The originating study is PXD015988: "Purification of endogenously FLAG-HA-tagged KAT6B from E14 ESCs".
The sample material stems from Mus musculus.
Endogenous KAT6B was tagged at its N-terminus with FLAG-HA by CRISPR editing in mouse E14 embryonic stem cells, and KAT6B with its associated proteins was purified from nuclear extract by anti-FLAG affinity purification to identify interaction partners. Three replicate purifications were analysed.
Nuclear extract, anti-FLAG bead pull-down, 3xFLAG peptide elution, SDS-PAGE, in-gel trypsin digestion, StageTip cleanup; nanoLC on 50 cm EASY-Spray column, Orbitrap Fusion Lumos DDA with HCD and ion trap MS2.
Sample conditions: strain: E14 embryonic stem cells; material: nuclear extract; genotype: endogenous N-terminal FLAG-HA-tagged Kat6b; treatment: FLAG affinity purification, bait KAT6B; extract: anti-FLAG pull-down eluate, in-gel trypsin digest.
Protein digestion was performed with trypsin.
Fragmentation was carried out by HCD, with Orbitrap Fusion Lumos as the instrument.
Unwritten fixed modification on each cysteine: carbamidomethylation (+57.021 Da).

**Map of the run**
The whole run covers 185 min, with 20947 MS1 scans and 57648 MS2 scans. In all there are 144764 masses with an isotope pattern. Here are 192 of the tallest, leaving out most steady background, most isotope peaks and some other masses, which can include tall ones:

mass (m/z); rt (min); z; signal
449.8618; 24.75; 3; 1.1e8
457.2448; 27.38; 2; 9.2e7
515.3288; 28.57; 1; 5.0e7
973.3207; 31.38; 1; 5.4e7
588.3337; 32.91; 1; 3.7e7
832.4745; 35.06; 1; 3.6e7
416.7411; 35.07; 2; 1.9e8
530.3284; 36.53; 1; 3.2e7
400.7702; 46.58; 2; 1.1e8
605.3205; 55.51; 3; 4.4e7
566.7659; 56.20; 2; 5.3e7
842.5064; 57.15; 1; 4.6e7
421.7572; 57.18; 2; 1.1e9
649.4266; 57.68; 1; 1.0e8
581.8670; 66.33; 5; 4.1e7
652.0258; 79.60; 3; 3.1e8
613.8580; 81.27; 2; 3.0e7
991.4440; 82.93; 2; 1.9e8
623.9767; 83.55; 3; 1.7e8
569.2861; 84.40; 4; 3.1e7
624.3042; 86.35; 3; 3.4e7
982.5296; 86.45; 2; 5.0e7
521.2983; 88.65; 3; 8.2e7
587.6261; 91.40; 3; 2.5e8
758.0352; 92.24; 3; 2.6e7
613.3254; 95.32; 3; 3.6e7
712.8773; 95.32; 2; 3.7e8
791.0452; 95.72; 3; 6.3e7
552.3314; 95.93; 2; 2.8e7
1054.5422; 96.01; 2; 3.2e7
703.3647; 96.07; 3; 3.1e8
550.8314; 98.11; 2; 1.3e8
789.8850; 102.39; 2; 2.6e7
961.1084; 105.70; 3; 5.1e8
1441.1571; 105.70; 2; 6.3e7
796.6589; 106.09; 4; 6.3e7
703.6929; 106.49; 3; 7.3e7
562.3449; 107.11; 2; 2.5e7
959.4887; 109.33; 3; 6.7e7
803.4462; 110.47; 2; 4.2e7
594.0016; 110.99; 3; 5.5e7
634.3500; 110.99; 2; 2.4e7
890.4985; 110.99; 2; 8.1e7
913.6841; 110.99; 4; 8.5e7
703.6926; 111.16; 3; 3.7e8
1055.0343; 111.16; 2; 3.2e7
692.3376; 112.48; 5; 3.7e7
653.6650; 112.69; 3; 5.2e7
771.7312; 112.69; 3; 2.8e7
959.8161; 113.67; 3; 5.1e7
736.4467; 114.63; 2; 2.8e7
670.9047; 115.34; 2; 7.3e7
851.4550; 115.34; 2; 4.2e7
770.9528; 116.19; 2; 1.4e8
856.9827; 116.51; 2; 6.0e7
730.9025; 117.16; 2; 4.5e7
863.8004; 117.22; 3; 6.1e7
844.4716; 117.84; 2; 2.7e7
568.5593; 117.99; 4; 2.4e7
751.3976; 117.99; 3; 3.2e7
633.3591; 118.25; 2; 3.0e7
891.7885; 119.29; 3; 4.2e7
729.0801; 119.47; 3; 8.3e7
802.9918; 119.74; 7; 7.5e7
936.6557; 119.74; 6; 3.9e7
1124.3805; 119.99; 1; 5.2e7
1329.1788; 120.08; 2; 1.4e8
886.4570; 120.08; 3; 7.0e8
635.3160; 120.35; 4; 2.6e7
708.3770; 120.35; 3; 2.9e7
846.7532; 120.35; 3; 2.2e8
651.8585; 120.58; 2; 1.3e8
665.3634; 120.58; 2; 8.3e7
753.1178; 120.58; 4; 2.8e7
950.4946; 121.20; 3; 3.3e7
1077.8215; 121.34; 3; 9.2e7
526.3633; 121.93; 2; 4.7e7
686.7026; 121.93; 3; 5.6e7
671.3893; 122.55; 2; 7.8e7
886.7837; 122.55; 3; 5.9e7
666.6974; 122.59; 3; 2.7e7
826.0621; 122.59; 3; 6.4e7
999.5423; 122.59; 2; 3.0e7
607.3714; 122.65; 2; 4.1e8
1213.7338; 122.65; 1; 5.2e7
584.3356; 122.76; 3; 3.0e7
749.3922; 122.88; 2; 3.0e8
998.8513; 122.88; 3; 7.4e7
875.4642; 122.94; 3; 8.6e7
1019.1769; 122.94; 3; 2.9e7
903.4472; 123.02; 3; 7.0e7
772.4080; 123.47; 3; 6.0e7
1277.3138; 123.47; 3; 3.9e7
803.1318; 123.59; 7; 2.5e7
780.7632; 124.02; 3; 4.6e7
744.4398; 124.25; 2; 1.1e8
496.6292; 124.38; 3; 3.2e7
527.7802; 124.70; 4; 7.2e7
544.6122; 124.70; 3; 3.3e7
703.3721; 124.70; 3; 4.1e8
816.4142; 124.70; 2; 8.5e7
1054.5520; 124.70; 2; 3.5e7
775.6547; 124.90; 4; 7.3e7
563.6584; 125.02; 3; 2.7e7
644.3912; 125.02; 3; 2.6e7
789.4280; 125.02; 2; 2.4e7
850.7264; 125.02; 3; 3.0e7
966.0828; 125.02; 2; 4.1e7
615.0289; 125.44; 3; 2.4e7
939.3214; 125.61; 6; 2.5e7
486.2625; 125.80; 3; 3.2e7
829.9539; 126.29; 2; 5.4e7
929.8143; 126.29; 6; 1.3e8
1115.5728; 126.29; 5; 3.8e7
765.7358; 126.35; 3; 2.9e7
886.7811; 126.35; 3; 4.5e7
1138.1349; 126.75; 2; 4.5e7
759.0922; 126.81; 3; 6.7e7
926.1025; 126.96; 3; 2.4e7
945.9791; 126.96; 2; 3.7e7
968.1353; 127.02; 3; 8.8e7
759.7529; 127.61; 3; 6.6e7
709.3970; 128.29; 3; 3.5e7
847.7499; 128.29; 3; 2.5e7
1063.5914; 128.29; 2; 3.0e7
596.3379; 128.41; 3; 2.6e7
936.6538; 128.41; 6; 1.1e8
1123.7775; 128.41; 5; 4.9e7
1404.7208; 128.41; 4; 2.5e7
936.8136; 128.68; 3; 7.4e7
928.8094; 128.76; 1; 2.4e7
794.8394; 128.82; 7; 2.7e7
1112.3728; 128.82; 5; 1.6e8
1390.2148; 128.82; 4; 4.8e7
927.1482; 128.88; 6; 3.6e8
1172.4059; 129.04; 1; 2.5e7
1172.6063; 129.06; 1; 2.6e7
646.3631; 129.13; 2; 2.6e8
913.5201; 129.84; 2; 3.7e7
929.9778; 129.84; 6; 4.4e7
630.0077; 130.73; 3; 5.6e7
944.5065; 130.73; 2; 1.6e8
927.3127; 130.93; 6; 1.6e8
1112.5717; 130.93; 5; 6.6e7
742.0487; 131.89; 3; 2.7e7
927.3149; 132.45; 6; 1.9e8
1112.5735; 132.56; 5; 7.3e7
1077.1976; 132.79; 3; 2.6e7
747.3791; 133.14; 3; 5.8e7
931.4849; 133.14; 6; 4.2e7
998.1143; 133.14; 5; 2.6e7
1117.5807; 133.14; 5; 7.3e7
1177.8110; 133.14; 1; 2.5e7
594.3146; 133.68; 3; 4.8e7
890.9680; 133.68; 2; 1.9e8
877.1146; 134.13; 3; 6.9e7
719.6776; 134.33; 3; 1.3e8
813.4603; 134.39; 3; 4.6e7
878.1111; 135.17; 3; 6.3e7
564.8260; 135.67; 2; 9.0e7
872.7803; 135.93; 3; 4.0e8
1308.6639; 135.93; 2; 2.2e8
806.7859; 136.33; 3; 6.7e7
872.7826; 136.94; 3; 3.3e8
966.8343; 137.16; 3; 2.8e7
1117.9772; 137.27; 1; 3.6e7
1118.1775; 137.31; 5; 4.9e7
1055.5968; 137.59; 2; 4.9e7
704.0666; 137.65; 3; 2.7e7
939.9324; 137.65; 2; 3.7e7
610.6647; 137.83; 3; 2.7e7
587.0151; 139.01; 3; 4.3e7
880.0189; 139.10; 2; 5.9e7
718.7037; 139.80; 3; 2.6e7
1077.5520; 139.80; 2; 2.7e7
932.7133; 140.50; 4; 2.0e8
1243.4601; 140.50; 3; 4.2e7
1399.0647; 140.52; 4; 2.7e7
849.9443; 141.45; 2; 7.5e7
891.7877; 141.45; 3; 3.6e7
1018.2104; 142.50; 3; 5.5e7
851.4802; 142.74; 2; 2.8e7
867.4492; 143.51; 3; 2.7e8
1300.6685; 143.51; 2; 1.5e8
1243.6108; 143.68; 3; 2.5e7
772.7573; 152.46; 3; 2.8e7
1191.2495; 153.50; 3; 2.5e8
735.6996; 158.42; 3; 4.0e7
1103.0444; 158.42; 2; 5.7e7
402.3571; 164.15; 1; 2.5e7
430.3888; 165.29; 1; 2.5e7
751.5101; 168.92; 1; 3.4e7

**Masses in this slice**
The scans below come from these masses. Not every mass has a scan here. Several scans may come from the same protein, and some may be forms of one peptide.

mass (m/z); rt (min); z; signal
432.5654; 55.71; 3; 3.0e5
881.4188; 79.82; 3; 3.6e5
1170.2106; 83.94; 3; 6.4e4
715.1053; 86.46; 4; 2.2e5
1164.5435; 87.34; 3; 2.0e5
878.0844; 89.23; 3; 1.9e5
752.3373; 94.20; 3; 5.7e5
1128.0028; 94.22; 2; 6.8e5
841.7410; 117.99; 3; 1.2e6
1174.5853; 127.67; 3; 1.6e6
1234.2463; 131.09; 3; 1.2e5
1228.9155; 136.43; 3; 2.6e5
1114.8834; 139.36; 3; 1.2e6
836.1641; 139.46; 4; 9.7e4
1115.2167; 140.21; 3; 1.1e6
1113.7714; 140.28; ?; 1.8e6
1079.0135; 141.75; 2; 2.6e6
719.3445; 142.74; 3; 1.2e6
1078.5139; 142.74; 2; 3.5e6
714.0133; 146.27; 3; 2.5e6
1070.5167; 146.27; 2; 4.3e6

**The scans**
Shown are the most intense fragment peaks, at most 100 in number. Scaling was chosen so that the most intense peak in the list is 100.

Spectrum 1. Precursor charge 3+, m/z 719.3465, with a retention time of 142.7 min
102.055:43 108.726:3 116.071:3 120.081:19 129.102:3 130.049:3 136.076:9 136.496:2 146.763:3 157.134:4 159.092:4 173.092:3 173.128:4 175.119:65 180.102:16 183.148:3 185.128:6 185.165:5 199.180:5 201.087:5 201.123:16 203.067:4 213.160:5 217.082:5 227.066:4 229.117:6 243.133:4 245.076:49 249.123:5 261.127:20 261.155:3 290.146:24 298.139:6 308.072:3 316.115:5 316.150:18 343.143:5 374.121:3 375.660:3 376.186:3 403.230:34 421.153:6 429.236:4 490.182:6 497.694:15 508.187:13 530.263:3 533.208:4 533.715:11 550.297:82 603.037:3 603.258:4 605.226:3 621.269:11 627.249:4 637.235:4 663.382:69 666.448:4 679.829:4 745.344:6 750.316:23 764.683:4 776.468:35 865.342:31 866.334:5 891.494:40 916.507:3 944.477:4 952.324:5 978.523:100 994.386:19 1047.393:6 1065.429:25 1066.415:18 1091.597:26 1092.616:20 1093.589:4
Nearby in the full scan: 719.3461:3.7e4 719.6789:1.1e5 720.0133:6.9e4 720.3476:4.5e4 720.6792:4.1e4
Interpreted peaks: 102.055 imm E | 120.081 imm F | 157.134 int. AL-CO | 173.092 int. EA-CO | 173.128 int. SL-CO | 175.119 y(1) | 185.128 int. AL | 201.087 int. EA | 201.123 int. SL | 203.067 int. SD | 217.082 int. ED-CO | 227.066 int. ED-H2O | 229.117 int. DL | 243.133 int. LE | 245.076 int. ED | 261.127 b(2) | 290.146 y(2) | 298.139 int. LSD-H2O | 308.072 int. M[Oxidation]C | 316.115 int. DEA | 316.150 int. LSD | 374.121 int. EDE | 376.186 int. FLD | 403.230 y(3) | 421.153 b(3) | 429.236 int. LSDL | 490.182 b(4)-H2O | 508.187 b(4) | 550.297 y(4) | 603.258 b(5)-H2O | 621.269 b(5) | 663.382 y(5) | 750.316 b(6) | 776.468 y(6) | 865.342 b(7) | 891.494 y(7) | 978.523 y(8) | 994.386 b(8) | 1065.429 b(9)
Peptide: IM[Oxidation]CSLEDEALSDLLFLDR, 0.99

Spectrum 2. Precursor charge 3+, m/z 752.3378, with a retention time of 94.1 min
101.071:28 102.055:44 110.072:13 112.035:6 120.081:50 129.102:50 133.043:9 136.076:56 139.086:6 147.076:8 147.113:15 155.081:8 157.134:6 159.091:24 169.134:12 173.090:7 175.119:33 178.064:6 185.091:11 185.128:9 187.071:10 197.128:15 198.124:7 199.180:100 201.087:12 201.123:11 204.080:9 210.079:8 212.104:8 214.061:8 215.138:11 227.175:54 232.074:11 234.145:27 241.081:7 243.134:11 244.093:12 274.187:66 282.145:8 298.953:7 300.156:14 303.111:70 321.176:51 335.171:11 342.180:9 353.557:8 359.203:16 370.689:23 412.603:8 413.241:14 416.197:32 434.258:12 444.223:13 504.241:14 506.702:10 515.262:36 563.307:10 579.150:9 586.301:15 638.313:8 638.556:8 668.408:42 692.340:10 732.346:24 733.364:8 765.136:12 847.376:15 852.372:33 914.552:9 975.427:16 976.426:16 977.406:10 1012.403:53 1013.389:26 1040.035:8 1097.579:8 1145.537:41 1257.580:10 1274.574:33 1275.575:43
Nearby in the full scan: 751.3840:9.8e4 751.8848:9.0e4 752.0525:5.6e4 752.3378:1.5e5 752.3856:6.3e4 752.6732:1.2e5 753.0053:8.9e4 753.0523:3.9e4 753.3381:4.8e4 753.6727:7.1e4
Interpreted peaks: 102.055 imm E | 129.102 y(1)-H2O | 133.043 a(1) | 147.113 y(1) | 204.080 a(2) | 214.061 b(2)-H2O | 232.074 b(2) | 234.145 y(2) | 303.111 b(3) | 321.176 y(3) | 416.197 b(4) | 434.258 y(4) | 506.702 y(8)++ | 515.262 b(5) | 563.307 y(5) | 579.150 int. CCEE | 586.301 b(6) | 692.340 y(6) | 852.372 y(7) | 1012.403 y(8)
Peptide: CAALVATAEENLCCEELSSK, 0.99

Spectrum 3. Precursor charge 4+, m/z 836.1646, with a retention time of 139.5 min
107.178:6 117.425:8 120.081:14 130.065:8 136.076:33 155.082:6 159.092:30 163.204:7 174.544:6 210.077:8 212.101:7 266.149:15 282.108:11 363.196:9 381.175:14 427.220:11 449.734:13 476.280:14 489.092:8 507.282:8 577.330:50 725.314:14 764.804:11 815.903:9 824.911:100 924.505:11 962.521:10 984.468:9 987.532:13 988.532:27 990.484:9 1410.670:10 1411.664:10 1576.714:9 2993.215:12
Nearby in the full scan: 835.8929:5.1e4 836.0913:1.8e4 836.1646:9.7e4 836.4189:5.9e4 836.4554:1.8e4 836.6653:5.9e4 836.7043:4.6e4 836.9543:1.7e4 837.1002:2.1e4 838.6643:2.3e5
Interpreted peaks: 136.076 imm Y | 155.082 int. PG | 159.092 imm W | 363.196 y(3) | 381.175 int. PPGE | 427.220 b(4) | 476.280 y(4) | 577.330 y(5) | 815.903 y(15)-H2O++ | 824.911 y(15)++ | 924.505 y(8) | 962.521 b(9)-H2O | 1410.670 b(12) | 1411.664 b(12) iso1
Peptide: SPLEPLLETWEDPSVPPGEQTDAYLTLTSR, 0.60

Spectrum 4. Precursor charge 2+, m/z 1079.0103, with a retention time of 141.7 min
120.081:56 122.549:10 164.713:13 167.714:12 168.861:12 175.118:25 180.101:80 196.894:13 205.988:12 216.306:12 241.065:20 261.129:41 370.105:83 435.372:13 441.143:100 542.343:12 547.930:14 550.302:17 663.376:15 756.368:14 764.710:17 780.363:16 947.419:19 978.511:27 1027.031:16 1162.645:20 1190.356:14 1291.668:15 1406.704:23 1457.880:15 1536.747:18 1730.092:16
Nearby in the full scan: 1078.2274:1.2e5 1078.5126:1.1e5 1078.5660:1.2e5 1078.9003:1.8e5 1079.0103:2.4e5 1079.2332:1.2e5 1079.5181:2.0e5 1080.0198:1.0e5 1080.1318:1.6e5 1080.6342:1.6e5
Interpreted peaks: 120.081 imm F | 175.118 y(1) | 261.129 b(2) | 550.302 y(4) | 663.376 y(5) | 978.511 y(8) | 1162.645 y(10) | 1291.668 y(11) | 1406.704 y(12)
Peptide: IM[Oxidation]CSLEDEALSDLLFLDR as its M+1 isotope, 0.90

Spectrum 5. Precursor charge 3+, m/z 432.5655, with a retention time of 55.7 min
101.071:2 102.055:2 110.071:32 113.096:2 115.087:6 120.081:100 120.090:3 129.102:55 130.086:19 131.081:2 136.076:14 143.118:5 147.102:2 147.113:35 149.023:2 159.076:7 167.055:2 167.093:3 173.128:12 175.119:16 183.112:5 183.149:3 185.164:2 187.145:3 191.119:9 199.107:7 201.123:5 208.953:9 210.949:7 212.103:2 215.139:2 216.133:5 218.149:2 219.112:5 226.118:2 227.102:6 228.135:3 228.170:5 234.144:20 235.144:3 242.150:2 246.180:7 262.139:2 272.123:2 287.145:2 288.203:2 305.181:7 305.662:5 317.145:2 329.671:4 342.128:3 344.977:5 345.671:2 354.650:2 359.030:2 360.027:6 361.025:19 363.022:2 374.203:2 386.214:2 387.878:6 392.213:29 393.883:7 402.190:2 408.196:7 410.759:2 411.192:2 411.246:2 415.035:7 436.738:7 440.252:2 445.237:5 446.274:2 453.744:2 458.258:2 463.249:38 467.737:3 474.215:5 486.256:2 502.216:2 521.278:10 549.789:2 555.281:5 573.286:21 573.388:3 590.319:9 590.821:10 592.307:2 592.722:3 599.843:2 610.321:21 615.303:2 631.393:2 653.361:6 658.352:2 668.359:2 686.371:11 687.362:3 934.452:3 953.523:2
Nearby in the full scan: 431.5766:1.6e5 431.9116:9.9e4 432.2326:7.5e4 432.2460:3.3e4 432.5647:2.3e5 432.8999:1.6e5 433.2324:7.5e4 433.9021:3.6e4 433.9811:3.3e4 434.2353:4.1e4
Interpreted peaks: 102.055 imm E | 120.081 imm F | 129.102 y(1)-H2O | 130.086 y(1)-NH3 | 131.081 int. AS-CO | 147.113 y(1) | 159.076 int. AS | 191.119 int. FA-CO | 216.133 y(2)-H2O | 219.112 int. FA | 228.170 b(2) | 234.144 y(2) | 287.145 b(5)++ | 305.181 y(3) | 305.662 y(6)++ | 317.145 int. ASAS | 374.203 y(4)-H2O | 392.213 y(4) | 440.252 b(4)-H2O | 445.237 y(5)-H2O | 458.258 b(4) | 463.249 y(5) | 474.215 int. KETD | 555.281 b(5)-H2O | 573.286 b(5) | 592.307 y(6)-H2O | 610.321 y(6) | 668.359 b(6)-H2O | 686.371 b(6)
Peptide: VKETDIFASASK, 0.99

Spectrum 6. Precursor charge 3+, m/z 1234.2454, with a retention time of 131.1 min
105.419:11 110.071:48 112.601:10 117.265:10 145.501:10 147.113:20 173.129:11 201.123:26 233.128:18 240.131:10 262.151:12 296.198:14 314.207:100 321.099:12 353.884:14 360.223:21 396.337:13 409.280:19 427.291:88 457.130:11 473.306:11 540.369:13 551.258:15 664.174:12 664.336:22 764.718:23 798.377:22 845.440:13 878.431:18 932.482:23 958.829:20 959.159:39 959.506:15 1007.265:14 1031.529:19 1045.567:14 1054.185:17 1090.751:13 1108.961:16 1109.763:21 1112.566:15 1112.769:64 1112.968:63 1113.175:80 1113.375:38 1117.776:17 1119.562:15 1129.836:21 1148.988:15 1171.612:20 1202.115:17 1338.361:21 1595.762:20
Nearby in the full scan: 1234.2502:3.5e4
Interpreted peaks: 147.113 y(1) | 173.129 a(2) | 201.123 b(2) | 296.198 b(3)-H2O | 314.207 b(3) | 360.223 y(3) | 409.280 b(4)-H2O | 427.291 b(4) | 473.306 y(4) | 540.369 b(5) | 798.377 y(14)++ | 1119.562 y(10) | 1595.762 y(14)
Peptide: SLLLLPGLENVEMM[Oxidation]DESSEPYSESTENSQLNVK as its M+2 isotope, 0.40 / SLLLLPGLENVEM[Oxidation]MDESSEPYSESTENSQLNVK as its M+2 isotope, 0.40 / SLLLLPGLEN[Deamidated]VEM[Oxidation]MDESSEPYSESTENSQLNVK as its M+1 isotope, 0.10

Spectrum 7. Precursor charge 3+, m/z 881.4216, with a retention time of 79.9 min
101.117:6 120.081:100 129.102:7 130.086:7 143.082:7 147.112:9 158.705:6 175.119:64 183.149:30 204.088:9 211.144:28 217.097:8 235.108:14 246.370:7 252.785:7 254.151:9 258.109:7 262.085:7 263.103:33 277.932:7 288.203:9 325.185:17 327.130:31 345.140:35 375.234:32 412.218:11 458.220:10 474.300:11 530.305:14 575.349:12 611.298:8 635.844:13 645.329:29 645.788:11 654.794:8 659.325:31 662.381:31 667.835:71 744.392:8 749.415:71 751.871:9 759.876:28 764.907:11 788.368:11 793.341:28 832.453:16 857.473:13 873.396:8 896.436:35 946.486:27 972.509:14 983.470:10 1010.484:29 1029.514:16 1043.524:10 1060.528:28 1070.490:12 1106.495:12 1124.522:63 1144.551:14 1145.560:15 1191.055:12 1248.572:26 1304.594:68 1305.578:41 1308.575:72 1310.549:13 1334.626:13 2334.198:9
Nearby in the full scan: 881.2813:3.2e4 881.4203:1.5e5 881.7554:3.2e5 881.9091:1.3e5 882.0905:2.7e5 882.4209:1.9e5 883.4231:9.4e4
Interpreted peaks: 120.081 imm F | 175.119 y(1) | 183.149 int. PL-CO | 211.144 int. PL | 235.108 a(2) | 262.085 int. NM[Oxidation] | 263.103 b(2) | 325.185 int. PLN | 375.234 y(3) | 412.218 int. SPLN | 474.300 y(4) | 575.349 y(5) | 645.788 b(12)-H2O++ | 654.794 b(12)++ | 659.325 y(12)-NH3++ | 662.381 y(6) | 667.835 y(12)++ | 749.415 y(7) | 759.876 b(14)++ | 793.341 b(7) | 832.453 y(8)-CH4SO | 896.436 y(8) | 946.486 y(9)-CH4SO | 1010.484 y(9) | 1060.528 y(10)-CH4SO | 1106.495 b(10)-H2O | 1124.522 b(10) | 1308.575 b(12)
Peptide: FDGSETRPFSPSPLNNM[Oxidation]SSTVTVR, 0.99

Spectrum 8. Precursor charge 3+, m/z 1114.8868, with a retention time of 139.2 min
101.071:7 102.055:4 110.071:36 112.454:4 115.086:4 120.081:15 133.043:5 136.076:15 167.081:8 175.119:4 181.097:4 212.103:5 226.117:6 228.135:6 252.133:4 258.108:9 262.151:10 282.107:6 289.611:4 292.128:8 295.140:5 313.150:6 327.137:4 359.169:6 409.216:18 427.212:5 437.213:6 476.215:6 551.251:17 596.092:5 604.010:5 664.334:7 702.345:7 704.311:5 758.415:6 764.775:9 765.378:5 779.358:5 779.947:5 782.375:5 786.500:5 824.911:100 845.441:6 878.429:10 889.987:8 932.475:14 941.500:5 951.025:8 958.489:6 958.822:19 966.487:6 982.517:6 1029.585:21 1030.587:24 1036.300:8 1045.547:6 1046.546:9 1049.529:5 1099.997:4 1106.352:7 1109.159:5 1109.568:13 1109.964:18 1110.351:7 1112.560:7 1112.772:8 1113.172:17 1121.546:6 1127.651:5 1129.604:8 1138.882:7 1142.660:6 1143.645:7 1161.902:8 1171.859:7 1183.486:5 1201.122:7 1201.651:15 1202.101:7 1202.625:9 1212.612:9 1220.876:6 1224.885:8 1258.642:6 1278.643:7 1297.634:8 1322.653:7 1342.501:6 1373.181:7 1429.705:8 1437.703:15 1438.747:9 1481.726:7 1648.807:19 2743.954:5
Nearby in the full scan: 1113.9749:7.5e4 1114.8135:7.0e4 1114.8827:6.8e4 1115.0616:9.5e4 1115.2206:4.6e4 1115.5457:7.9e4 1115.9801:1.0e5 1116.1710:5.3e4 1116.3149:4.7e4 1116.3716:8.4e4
Interpreted peaks: 101.071 imm Q | 102.055 imm E | 136.076 imm Y | 167.081 b(2)-H2O | 175.119 y(1) | 252.133 int. PPG | 262.151 y(2) | 824.911 y(15)++ | 966.487 y(18)++ | 1648.807 y(15)
Peptide: SPLEPLLETWEDPSVPPGEQTDAYLTLTSR as its M+1 isotope, 0.60

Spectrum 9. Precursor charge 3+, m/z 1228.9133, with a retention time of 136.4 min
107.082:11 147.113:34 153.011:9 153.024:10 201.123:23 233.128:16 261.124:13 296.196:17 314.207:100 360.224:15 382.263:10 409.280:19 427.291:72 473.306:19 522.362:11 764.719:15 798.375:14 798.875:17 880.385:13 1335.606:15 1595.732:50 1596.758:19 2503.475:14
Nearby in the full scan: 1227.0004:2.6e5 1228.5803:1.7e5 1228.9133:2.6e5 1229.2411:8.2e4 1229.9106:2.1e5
Interpreted peaks: 147.113 y(1) | 201.123 b(2) | 233.128 int. PY-CO | 261.124 int. PY | 296.196 b(3)-H2O | 314.207 b(3) | 360.224 y(3) | 409.280 b(4)-H2O | 427.291 b(4) | 473.306 y(4) | 522.362 b(5)-H2O | 798.375 y(14)++ | 798.875 y(14)++ iso1
Peptide: SLLLLPGLENVEMMDESSEPYSESTENSQLNVK as its M+2 isotope, 0.45 / SLLLLPGLEN[Deamidated]VEMMDESSEPYSESTENSQLNVK as its M+1 isotope, 0.10
The extra dalton could be deamidation or an isotope peak.

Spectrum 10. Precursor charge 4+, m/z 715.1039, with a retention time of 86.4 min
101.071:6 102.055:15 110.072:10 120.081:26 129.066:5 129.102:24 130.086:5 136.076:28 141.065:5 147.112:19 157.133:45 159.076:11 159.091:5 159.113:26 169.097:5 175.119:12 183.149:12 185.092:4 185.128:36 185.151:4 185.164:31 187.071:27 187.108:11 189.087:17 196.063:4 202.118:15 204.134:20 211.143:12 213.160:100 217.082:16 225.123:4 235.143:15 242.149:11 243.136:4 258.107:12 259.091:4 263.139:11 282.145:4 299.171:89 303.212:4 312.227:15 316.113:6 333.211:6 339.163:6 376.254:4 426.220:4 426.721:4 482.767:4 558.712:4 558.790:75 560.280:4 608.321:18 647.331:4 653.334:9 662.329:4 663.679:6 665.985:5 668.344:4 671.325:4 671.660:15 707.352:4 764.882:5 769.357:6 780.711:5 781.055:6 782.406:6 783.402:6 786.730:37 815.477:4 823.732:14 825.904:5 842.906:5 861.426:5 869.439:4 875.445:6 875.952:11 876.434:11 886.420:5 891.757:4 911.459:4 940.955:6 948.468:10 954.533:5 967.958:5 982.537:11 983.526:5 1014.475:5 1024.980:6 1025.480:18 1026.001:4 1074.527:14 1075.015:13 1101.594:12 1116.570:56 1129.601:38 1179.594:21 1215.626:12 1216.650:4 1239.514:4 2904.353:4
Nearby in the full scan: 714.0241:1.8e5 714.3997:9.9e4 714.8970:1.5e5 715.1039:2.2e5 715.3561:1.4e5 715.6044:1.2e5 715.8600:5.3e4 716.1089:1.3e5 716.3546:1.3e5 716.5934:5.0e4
Interpreted peaks: 102.055 imm E | 110.072 imm H | 120.081 imm F | 129.102 y(1)-H2O | 130.086 y(1)-NH3 | 147.112 y(1) | 157.133 a(2) | 185.128 b(2) | 242.149 b(3) | 258.107 int. AGE | 316.113 int. GEE | 333.211 y(3) | 707.352 y(7) | 769.357 y(14)++ | 786.730 y(21)+++ | 825.904 y(15)++ | 891.757 y(24)+++ | 967.958 y(17)++ | 1024.980 y(18)++ | 1074.527 y(19)++ | 1179.594 y(21)++ | 1239.514 y(11)
Peptide: LAGEEPLVNFHLGLKEENCTTGDSVK, 0.90

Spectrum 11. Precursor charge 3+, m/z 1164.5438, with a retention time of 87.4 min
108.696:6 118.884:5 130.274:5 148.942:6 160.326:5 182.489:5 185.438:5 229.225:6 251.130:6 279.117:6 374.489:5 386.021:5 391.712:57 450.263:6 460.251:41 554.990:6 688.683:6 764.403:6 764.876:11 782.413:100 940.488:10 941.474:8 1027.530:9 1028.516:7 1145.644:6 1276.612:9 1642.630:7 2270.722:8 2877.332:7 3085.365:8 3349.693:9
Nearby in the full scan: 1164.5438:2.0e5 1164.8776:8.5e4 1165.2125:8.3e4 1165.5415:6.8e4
Interpreted peaks: 391.712 y(7)++ | 460.251 y(4) | 764.403 y(7)-H2O | 782.413 y(7) | 940.488 y(9) | 1027.530 y(10)
Peptide: IMSAESSSSTETSVVSSSSVSNATFSGTPPQPTSR as its M+1 isotope, 0.55

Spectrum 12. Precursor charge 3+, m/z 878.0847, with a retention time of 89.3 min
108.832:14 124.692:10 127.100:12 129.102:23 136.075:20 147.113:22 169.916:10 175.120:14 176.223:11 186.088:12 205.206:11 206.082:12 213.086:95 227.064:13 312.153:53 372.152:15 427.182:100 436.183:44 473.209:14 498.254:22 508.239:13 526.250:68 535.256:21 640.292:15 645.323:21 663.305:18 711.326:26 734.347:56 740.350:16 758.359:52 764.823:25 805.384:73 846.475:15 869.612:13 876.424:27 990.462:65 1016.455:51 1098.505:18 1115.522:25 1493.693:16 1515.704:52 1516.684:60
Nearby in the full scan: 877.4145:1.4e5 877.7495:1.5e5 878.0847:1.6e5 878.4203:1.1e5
Interpreted peaks: 129.102 y(1)-H2O | 147.113 y(1) | 186.088 int. GQ | 213.086 int. PD | 312.153 int. VPD | 372.152 int. DGQA | 427.182 int. PDVD | 436.183 y(3) | 526.250 int. PDVDV | 535.256 y(4) | 640.292 int. PDVDVN | 645.323 b(6) | 663.305 y(5) | 734.347 y(6) | 758.359 y(14)++ | 805.384 y(7) | 876.424 y(8) | 990.462 y(9) | 1016.455 b(10) | 1098.505 b(11)-NH3 | 1115.522 b(11) | 1515.704 y(14)
Peptide: TSNQTLDGQAVPDVDVNAAAQVCEK as its M+2 isotope, 0.90

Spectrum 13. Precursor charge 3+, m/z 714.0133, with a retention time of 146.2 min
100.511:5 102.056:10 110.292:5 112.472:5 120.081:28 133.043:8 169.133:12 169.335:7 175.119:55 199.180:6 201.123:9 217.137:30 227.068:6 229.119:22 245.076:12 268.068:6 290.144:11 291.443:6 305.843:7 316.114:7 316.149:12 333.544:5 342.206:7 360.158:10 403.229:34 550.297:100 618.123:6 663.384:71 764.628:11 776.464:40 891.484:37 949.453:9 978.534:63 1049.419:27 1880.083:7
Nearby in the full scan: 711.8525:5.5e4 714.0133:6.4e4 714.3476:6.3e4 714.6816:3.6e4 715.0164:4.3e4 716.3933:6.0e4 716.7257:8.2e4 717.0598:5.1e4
Relative to scan 1, the neutral mass is about 16.00 Da lighter. Recurring here: scan 1's y(1), y(2), y(3), y(4), y(5), y(6), y(7) and y(8). Moved by the same mass: scan 1's b(9) to 1049.419.
Interpreted peaks: 102.056 imm E | 120.081 imm F | 133.043 imm C(cam) | 175.119 y(1) | 201.123 int. SL | 217.137 a(2) | 227.068 int. ED-H2O | 229.119 int. DL | 245.076 int. ED | 290.144 y(2) | 316.114 int. DEA | 316.149 int. LSD | 403.229 y(3) | 550.297 y(4) | 663.384 y(5) | 776.464 y(6) | 891.484 y(7) | 978.534 y(8) | 1049.419 b(9)
Peptide: IMCSLEDEALSDLLFLDR, 0.99

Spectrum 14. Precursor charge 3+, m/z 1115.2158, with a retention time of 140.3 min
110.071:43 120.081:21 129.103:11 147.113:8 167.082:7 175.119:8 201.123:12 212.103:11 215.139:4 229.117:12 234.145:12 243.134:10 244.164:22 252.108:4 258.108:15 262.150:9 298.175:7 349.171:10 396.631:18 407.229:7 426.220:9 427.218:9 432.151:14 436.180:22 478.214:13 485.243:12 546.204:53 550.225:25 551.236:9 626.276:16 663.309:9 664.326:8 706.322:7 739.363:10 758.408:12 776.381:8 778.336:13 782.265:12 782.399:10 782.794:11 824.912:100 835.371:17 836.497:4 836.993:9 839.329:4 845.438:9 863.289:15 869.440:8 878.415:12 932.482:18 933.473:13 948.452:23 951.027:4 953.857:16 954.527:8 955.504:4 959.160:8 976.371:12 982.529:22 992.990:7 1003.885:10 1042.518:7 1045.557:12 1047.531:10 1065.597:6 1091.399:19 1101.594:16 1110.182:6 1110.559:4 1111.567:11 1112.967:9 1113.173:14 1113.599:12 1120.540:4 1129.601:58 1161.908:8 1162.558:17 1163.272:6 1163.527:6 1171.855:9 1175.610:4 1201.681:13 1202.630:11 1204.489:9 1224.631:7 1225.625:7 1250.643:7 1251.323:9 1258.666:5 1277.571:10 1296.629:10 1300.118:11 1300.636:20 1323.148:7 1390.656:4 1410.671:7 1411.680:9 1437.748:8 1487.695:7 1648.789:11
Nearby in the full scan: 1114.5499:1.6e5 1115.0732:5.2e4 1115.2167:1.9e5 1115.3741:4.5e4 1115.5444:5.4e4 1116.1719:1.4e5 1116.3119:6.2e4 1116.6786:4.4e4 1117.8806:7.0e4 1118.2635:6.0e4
Interpreted peaks: 167.082 b(2)-H2O | 175.119 y(1) | 262.150 y(2) | 298.175 b(3) | 427.218 b(4) | 776.381 y(14)++ | 824.912 y(15)++ | 1250.643 y(11)-H2O | 1296.629 y(23)++ | 1410.671 b(12) | 1411.680 b(12) iso1 | 1648.789 y(15)
Peptide: SPLEPLLETWEDPSVPPGEQTDAYLTLTSR as its M+2 isotope, 0.50

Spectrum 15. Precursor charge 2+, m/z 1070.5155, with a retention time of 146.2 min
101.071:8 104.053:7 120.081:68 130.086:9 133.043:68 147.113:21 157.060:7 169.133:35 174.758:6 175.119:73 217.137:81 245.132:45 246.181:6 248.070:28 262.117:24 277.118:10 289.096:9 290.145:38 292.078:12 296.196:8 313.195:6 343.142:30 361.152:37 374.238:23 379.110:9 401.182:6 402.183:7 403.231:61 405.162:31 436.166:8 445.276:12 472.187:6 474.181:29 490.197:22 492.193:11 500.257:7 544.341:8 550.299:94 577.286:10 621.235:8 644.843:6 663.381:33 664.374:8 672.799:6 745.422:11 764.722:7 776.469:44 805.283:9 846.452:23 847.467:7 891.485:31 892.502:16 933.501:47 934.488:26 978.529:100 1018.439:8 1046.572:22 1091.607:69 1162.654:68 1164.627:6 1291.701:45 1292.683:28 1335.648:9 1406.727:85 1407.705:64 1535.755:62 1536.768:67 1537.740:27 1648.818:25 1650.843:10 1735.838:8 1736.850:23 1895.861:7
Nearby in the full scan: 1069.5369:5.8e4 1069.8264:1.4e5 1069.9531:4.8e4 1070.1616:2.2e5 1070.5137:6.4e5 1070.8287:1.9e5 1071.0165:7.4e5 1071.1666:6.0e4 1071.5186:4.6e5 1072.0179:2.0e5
Same neutral mass as scan 13, in a different charge state and at about the same time. Recurring here: that scan's y(1), y(2), y(3), y(4), y(5), y(6), y(7) and y(8).
Interpreted peaks: 104.053 imm M | 120.081 imm F | 133.043 imm C(cam) | 175.119 y(1) | 217.137 a(2) | 245.132 b(2) | 248.070 int. CS | 290.145 y(2) | 292.078 int. MC | 343.142 int. CSL-H2O | 361.152 int. CSL | 379.110 int. MCS | 403.231 y(3) | 405.162 b(3) | 474.181 b(4)-H2O | 490.197 int. CSLE | 492.193 b(4) | 550.299 y(4) | 663.381 y(5) | 776.469 y(6) | 891.485 y(7) | 978.529 y(8) | 1091.607 y(9) | 1162.654 y(10) | 1291.701 y(11) | 1406.727 y(12) | 1535.755 y(13) | 1536.768 y(13) iso1 | 1648.818 y(14)
Peptide: IMCSLEDEALSDLLFLDR, 0.99

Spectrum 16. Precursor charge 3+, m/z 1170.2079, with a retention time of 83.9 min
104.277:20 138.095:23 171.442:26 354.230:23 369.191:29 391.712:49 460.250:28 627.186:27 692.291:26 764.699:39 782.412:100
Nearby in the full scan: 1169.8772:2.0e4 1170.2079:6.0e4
Interpreted peaks: 391.712 y(7)++ | 460.250 y(4) | 782.412 y(7)
Peptide: IM[Oxidation]SAESSSSTETSVVSSSSVSNATFSGTPPQPTSR as its M+2 isotope, 0.55

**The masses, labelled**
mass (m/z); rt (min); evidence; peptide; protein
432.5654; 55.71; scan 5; VKETDIFASASK; a variant or close relative of Rif1
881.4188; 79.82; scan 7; FDGSETRPFSPSPLNNM[Oxidation]SSTVTVR; a variant or close relative of Rif1
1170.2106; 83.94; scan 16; IM[Oxidation]SAESSSSTETSVVSSSSVSNATFSGTPPQPTSR as its M+2 isotope (uncertain); a variant or close relative of Rif1, if the peptide is right
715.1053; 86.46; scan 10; LAGEEPLVNFHLGLKEENCTTGDSVK; a variant or close relative of Rif1
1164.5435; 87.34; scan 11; IMSAESSSSTETSVVSSSSVSNATFSGTPPQPTSR as its M+1 isotope (uncertain); a variant or close relative of Rif1, if the peptide is right
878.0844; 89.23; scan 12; TSNQTLDGQAVPDVDVNAAAQVCEK as its M+2 isotope; a variant or close relative of Rif1
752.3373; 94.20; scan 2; CAALVATAEENLCCEELSSK; a variant or close relative of Rif1
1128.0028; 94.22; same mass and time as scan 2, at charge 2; CAALVATAEENLCCEELSSK; a variant or close relative of Rif1
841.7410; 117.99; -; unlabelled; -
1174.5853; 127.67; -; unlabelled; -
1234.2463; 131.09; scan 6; SLLLLPGLENVEMM[Oxidation]DESSEPYSESTENSQLNVK as its M+2 isotope (modification uncertain); a variant or close relative of Rif1
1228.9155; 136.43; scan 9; SLLLLPGLENVEMMDESSEPYSESTENSQLNVK as its M+2 isotope (only a guess); a variant or close relative of Rif1, if the peptide is right
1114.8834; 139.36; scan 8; SPLEPLLETWEDPSVPPGEQTDAYLTLTSR as its M+1 isotope (uncertain); Rif1, if the peptide is right
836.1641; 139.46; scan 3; SPLEPLLETWEDPSVPPGEQTDAYLTLTSR (uncertain); Rif1, if the peptide is right
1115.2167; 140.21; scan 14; SPLEPLLETWEDPSVPPGEQTDAYLTLTSR as its M+2 isotope (uncertain); Rif1, if the peptide is right
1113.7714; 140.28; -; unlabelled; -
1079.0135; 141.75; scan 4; IM[Oxidation]CSLEDEALSDLLFLDR as its M+1 isotope; a variant or close relative of Rif1
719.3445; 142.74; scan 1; IM[Oxidation]CSLEDEALSDLLFLDR; a variant or close relative of Rif1
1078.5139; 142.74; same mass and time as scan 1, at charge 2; IM[Oxidation]CSLEDEALSDLLFLDR; a variant or close relative of Rif1
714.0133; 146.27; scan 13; IMCSLEDEALSDLLFLDR; a variant or close relative of Rif1
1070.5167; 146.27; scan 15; IMCSLEDEALSDLLFLDR; a variant or close relative of Rif1

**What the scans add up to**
- Scans 1, 2, 4, 5, 6, 7, 10, 12, 13 and 15: 7 peptides of Telomere-associated protein RIF1 (Rif1, Q6PR54) or of its close relatives. Scans 3, 8, 9, 11, 14 and 16 may belong here too.